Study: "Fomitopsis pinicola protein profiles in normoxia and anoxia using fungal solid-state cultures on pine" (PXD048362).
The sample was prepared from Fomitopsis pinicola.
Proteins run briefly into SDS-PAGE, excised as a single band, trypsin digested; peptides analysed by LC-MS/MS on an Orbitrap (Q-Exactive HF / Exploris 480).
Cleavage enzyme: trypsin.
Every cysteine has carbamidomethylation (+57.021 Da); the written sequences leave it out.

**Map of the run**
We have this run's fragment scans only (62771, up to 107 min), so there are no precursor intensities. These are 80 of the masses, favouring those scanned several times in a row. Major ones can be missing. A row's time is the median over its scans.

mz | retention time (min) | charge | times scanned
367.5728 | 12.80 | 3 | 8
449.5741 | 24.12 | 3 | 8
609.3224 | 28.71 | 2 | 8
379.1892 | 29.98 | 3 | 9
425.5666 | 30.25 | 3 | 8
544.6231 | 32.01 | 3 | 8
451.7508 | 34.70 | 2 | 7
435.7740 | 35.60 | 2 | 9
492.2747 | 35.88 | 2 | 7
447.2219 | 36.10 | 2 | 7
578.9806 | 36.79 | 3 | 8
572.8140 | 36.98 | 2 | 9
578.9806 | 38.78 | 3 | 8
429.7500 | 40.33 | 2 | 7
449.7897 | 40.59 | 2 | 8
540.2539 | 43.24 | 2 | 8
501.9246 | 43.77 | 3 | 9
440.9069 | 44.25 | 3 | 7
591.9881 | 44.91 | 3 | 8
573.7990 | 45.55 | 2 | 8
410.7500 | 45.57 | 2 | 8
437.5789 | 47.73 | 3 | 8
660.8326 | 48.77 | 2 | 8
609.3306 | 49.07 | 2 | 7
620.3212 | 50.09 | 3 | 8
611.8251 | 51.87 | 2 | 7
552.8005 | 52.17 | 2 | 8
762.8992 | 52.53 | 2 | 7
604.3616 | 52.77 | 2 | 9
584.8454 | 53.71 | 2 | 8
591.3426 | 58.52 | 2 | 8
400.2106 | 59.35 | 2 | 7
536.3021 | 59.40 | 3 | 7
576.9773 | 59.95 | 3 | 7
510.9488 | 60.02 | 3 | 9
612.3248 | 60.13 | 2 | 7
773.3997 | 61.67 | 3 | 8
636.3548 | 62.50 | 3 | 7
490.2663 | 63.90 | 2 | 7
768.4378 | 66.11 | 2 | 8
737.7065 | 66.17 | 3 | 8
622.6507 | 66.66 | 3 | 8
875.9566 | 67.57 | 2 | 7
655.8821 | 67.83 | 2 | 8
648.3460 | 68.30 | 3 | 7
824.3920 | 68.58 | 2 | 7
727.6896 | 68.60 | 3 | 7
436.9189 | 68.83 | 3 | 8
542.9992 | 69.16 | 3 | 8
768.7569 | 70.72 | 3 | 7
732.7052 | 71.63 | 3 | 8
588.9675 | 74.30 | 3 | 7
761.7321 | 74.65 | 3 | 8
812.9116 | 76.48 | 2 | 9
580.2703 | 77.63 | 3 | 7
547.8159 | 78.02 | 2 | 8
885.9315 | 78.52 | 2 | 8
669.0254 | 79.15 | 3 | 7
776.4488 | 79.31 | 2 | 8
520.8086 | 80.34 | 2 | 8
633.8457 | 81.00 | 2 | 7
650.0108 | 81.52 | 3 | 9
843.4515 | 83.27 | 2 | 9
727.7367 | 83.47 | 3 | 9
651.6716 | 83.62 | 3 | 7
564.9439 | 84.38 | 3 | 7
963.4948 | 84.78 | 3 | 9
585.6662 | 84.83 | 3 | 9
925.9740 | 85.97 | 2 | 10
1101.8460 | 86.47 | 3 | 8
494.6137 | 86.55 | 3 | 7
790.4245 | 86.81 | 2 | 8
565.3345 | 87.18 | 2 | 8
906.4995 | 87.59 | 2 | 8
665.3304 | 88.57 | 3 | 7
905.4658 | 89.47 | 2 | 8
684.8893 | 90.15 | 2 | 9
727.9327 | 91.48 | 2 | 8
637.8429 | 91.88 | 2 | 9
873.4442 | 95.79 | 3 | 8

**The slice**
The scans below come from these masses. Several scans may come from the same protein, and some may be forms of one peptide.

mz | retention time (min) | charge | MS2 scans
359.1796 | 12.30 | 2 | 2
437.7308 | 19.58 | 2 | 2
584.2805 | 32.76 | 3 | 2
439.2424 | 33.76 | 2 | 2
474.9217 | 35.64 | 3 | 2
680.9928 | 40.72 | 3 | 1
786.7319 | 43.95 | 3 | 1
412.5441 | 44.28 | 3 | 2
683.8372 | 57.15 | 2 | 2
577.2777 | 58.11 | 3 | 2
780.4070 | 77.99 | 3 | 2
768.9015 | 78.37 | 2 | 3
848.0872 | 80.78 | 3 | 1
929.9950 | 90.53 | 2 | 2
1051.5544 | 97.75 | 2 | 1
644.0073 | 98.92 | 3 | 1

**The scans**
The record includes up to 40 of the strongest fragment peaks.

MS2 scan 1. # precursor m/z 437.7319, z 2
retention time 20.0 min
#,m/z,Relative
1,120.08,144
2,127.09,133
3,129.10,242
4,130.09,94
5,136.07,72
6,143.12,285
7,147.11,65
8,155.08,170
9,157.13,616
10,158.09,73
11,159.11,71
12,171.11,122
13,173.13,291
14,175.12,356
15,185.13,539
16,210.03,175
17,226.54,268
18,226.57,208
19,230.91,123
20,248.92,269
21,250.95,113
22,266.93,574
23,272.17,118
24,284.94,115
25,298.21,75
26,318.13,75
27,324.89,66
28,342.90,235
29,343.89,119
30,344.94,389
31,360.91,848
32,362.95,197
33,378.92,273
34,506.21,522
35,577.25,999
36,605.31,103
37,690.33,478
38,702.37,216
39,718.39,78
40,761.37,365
What each peak is:
157.13 → a2
158.09 → y1-NH3
175.12 → y1
185.13 → b2
298.21 → b3
318.13 → y2-NH3
506.21 → y4
577.25 → y5
690.33 → y6
761.37 → y7
Best candidate: LAIAGNCR, probability 99%

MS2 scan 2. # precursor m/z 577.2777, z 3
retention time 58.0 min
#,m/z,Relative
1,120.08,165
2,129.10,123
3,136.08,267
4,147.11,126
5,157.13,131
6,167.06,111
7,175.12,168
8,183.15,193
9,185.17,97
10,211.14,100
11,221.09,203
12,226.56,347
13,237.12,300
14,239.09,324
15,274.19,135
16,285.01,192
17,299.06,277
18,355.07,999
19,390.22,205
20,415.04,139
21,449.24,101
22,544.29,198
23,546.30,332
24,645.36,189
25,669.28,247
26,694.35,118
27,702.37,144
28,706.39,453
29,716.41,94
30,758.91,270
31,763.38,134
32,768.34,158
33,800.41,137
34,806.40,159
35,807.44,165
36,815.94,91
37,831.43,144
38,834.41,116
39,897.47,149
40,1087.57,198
What each peak is:
175.12 → y1
546.30 → y5
645.36 → y6
669.28 → b6
716.41 → y7
768.34 → b7
831.43 → y8
Best candidate: HTDSIDVMDAVGSNIR, probability 90%
Probable second peptide in the scan: TYDRINAPYETFIK/3 at m/z 577.63, with y1 147.11, b6 763.38, y6 800.41, b7 834.41, y7 897.47

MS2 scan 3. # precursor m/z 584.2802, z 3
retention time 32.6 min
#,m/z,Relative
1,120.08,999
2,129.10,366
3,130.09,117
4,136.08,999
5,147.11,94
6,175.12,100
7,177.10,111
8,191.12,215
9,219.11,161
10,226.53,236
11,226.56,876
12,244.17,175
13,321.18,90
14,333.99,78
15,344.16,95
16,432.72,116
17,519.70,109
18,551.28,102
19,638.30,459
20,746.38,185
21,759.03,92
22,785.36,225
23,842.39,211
What each peak is:
120.08 → imm F
129.10 → y1-H2O
130.09 → y1-NH3
136.08 → imm Y
147.11 → y1
191.12 → a2
219.11 → b2
321.18 → y3
638.30 → y6
746.38 → b7
785.36 → y7
842.39 → y8
Best candidate: AFVKGENYGFSETSSK, probability 99%

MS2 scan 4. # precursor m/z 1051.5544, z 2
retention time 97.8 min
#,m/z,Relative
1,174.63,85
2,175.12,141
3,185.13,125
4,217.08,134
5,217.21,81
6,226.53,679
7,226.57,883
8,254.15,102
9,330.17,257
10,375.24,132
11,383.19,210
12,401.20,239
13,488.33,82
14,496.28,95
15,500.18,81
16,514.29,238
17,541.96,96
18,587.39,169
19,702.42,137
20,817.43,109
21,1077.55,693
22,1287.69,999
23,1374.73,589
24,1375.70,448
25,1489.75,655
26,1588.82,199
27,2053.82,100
What each peak is:
175.12 → y1
185.13 → b2
217.08 → internal SE
254.15 → b3-H2O
330.17 → internal LSE
375.24 → y3
383.19 → b4-H2O
401.20 → b4
488.33 → y4
496.28 → b5-H2O
514.29 → b5
587.39 → y5
702.42 → y6
817.43 → y7
1077.55 → y9
1287.69 → y11
1374.73 → y12
1489.75 → y13
1588.82 → y14
Best candidate: ALSELVDSPLPYDDVLSLR, probability 99%

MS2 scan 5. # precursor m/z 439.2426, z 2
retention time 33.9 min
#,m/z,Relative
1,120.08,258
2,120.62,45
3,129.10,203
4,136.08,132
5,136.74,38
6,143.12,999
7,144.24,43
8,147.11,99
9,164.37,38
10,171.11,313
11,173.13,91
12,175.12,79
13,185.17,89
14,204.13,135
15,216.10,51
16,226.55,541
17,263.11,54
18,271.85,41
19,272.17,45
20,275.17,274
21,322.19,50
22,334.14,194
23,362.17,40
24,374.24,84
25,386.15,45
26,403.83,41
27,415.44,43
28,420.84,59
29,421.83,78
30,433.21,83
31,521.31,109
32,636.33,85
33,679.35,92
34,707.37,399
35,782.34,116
What each peak is:
120.08 → imm F
129.10 → y1-H2O
143.12 → a2
147.11 → y1
171.11 → b2
204.13 → y2
275.17 → y3
334.14 → internal ADF
374.24 → y4
433.21 → internal VADF
521.31 → y5
636.33 → y6
707.37 → y7
Best candidate: AVADFVAGK, probability 99%

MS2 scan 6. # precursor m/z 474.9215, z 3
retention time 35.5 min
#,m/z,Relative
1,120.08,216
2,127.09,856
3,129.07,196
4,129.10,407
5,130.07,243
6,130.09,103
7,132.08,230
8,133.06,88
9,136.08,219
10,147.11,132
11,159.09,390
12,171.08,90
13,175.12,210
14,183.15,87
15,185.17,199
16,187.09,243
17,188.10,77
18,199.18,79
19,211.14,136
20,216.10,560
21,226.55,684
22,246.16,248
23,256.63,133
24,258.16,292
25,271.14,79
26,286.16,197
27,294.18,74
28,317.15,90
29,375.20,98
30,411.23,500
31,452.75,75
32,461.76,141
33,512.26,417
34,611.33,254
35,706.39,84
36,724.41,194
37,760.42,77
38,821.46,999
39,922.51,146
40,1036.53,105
What each peak is:
159.09 → imm W
175.12 → y1
183.15 → internal PL-CO
188.10 → y3 2+
211.14 → internal PL
216.10 → internal TN
246.16 → y2
256.63 → y4 2+
258.16 → a2
286.16 → b2
317.15 → internal TNT
375.20 → y3
411.23 → y7 2+
452.75 → y8-H2O 2+
461.76 → y8 2+
512.26 → y4
611.33 → y5
724.41 → y6
821.46 → y7
922.51 → y8
Best candidate: VWTNTPLVHEAR, probability 99%

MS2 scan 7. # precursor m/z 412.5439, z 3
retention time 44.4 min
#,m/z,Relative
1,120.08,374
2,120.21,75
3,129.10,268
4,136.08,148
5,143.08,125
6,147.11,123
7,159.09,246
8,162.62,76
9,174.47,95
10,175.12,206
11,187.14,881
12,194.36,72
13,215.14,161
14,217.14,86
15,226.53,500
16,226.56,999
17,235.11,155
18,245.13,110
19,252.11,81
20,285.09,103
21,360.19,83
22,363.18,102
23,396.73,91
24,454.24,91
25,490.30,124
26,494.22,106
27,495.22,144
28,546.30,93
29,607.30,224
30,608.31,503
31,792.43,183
What each peak is: no ion series assigned
Best candidate: unknown

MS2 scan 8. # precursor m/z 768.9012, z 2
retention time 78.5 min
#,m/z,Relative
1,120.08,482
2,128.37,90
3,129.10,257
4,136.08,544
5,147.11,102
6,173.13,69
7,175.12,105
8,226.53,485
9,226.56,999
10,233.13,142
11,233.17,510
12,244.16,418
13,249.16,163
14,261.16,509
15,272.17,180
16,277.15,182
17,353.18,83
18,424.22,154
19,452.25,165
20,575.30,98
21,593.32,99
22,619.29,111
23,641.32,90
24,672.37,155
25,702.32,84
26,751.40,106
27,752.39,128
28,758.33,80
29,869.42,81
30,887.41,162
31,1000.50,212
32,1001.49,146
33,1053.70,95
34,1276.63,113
What each peak is:
120.08 → imm F
129.10 → y1-H2O
136.08 → imm Y
147.11 → y1
233.17 → a2
244.16 → y2
249.16 → internal IY-CO
261.16 → b2
277.15 → internal IY
424.22 → b3
702.32 → y6
887.41 → y8
1000.50 → y9
1276.63 → y11
Best candidate: FIYLLNADEVDPK, probability 99%

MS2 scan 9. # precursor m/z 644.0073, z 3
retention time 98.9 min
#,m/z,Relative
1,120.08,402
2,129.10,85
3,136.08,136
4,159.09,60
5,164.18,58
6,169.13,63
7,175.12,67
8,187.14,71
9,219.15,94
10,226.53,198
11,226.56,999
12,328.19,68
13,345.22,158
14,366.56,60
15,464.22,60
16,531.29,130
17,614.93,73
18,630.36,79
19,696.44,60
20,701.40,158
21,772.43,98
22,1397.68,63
What each peak is:
120.08 → imm F
159.09 → imm W
175.12 → y1
219.15 → a2
345.22 → y3
531.29 → y5
630.36 → y6
701.40 → y7
772.43 → y8
Best candidate: FVPVTWEDALAAVADGLR, probability 90%

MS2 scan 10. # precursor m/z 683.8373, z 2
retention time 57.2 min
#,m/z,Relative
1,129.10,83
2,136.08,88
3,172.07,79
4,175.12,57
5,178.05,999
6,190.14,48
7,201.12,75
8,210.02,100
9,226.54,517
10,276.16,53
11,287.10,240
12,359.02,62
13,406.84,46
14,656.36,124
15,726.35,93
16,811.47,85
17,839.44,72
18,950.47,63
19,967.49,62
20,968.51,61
What each peak is:
129.10 → y1-H2O
136.08 → imm Y
172.07 → b2
276.16 → y2
287.10 → b3
726.35 → y6
839.44 → y7
950.47 → y8-NH3
967.49 → y8
Best candidate: GNDLQIGMYVEK, probability 50% / GNDIQIGMYVEK, probability 50%
The sequence fits with Ile and with Leu.

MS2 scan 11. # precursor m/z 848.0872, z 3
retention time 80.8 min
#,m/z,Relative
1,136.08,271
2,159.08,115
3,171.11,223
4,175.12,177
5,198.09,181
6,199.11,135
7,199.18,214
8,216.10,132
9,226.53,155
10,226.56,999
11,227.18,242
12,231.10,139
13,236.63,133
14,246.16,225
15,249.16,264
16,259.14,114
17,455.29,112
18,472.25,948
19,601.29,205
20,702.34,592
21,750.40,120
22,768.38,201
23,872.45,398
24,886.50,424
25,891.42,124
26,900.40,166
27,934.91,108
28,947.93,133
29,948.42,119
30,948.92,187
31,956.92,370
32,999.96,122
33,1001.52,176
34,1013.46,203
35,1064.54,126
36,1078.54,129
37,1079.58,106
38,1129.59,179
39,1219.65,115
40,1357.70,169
What each peak is:
159.08 → b2
198.09 → b3-H2O
216.10 → b3
947.93 → b20 2+
1064.54 → y10
Best candidate: ASGATGDEIQAVAGHLADTESMVALK, probability 60%

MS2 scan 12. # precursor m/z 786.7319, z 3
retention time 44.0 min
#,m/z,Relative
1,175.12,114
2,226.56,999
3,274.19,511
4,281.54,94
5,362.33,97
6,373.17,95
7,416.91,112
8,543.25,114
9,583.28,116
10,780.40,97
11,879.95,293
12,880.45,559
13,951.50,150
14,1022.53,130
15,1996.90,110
What each peak is:
175.12 → y1
274.19 → y2
373.17 → b4
879.95 → y18 2+
951.50 → y9
1022.53 → y10
Best candidate: LGSDNLAIDSVGGHAAPSHAVDVR, probability 90%

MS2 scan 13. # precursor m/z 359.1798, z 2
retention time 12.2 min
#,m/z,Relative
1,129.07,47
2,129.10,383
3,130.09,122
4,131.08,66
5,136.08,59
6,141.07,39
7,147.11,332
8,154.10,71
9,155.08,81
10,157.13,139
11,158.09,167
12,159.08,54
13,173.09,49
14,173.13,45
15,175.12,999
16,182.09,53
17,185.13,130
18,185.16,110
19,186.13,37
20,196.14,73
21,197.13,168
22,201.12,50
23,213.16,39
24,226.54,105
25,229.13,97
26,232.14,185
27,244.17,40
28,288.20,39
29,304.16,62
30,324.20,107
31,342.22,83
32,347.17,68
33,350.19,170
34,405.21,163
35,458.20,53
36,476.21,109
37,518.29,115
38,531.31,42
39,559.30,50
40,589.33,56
What each peak is: no ion series assigned
Best candidate: no reliable match

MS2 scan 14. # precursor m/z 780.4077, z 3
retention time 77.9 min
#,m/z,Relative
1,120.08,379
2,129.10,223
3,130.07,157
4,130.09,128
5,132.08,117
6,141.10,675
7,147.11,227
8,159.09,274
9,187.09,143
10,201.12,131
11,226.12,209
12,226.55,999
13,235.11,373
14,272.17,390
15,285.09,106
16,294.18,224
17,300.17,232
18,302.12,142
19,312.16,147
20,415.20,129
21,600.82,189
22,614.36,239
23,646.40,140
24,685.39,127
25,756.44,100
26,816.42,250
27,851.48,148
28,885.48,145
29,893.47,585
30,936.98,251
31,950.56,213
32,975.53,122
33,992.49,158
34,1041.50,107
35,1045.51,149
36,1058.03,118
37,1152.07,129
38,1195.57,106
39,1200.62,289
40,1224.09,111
What each peak is:
201.12 → a2
272.17 → y2
312.16 → b3-H2O
614.36 → y6
685.39 → y7
756.44 → y8
885.48 → y9
1045.51 → y10
Best candidate: EVTVPQGSALIQACEAAGATIPR, probability 90%

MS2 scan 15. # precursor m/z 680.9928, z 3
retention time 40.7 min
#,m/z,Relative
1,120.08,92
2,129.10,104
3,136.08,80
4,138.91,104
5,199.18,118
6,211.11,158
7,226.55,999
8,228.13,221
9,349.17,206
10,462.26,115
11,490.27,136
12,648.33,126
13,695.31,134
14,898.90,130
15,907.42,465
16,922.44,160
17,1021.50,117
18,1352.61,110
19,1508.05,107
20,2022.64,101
What each peak is:
129.10 → y1-H2O
211.11 → b2-NH3
228.13 → b2
349.17 → y3
462.26 → y4
648.33 → y5
898.90 → y15-NH3 2+
907.42 → y15 2+
922.44 → b8
1021.50 → b9
Best candidate: VQPRPNDDVNEEWISDK, probability 90%

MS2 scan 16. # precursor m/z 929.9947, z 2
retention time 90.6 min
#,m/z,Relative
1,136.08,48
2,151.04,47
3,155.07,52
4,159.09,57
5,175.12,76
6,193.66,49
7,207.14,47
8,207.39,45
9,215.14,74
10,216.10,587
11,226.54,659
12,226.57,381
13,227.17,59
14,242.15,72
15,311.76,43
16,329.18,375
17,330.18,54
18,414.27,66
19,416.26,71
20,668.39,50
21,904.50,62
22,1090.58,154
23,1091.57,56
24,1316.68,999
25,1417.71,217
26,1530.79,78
What each peak is:
159.09 → imm W
175.12 → y1
215.14 → internal LT
216.10 → b2
227.17 → internal LL
242.15 → internal QL
329.18 → b3
416.26 → y3
904.50 → y8
1090.58 → y9
1316.68 → y11
Best candidate: SQLLTPEWNGFAVLQR, probability 99%

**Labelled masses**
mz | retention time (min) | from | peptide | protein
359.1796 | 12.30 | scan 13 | unknown | -
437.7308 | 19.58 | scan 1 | LAIAGNCR | NADH-ubiquinone oxidoreductase 78 kDa subunit, mitochondrial (S8F480)
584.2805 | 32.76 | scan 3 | AFVKGENYGFSETSSK | NADH-ubiquinone oxidoreductase 78 kDa subunit, mitochondrial (S8F480)
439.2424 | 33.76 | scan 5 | AVADFVAGK | NADH-ubiquinone oxidoreductase 78 kDa subunit, mitochondrial (S8F480)
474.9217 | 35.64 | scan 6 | VWTNTPLVHEAR | NADH-ubiquinone oxidoreductase 78 kDa subunit, mitochondrial (S8F480)
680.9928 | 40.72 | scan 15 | VQPRPNDDVNEEWISDK | NADH-ubiquinone oxidoreductase 78 kDa subunit, mitochondrial (S8F480)
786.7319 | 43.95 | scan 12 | LGSDNLAIDSVGGHAAPSHAVDVR | NADH-ubiquinone oxidoreductase 78 kDa subunit, mitochondrial (S8F480)
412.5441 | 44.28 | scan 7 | unknown | -
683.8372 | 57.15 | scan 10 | GNDLQIGMYVEK (I or L uncertain) | NADH-ubiquinone oxidoreductase 78 kDa subunit, mitochondrial (S8F480)
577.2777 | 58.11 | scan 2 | HTDSIDVMDAVGSNIR | NADH-ubiquinone oxidoreductase 78 kDa subunit, mitochondrial (S8F480)
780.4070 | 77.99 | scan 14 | EVTVPQGSALIQACEAAGATIPR | NADH-ubiquinone oxidoreductase 78 kDa subunit, mitochondrial (S8F480)
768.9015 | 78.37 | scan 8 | FIYLLNADEVDPK | NADH-ubiquinone oxidoreductase 78 kDa subunit, mitochondrial (S8F480)
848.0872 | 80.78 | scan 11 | ASGATGDEIQAVAGHLADTESMVALK (uncertain) | NADH-ubiquinone oxidoreductase 78 kDa subunit, mitochondrial (S8F480), if the peptide is right
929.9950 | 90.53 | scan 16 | SQLLTPEWNGFAVLQR | NADH-ubiquinone oxidoreductase 78 kDa subunit, mitochondrial (S8F480)
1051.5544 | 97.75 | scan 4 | ALSELVDSPLPYDDVLSLR | NADH-ubiquinone oxidoreductase 78 kDa subunit, mitochondrial (S8F480)
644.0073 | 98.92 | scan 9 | FVPVTWEDALAAVADGLR | NADH-ubiquinone oxidoreductase 78 kDa subunit, mitochondrial (S8F480)

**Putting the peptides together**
- Scans 1, 2, 3, 4, 5, 6, 8, 9, 10, 12, 14, 15 and 16: 13 peptides of NADH-ubiquinone oxidoreductase 78 kDa subunit, mitochondrial (FOMPIDRAFT_161048, S8F480, Fomitopsis schrenkii). These scans cover residues 48-70, 77-84, 110-121, 211-222, 257-272, 283-299, 323-340, 372-395, 464-472, 515-530, 555-567, 634-652 and 723-738 of its 744 residues. Scan 11 may belong here too.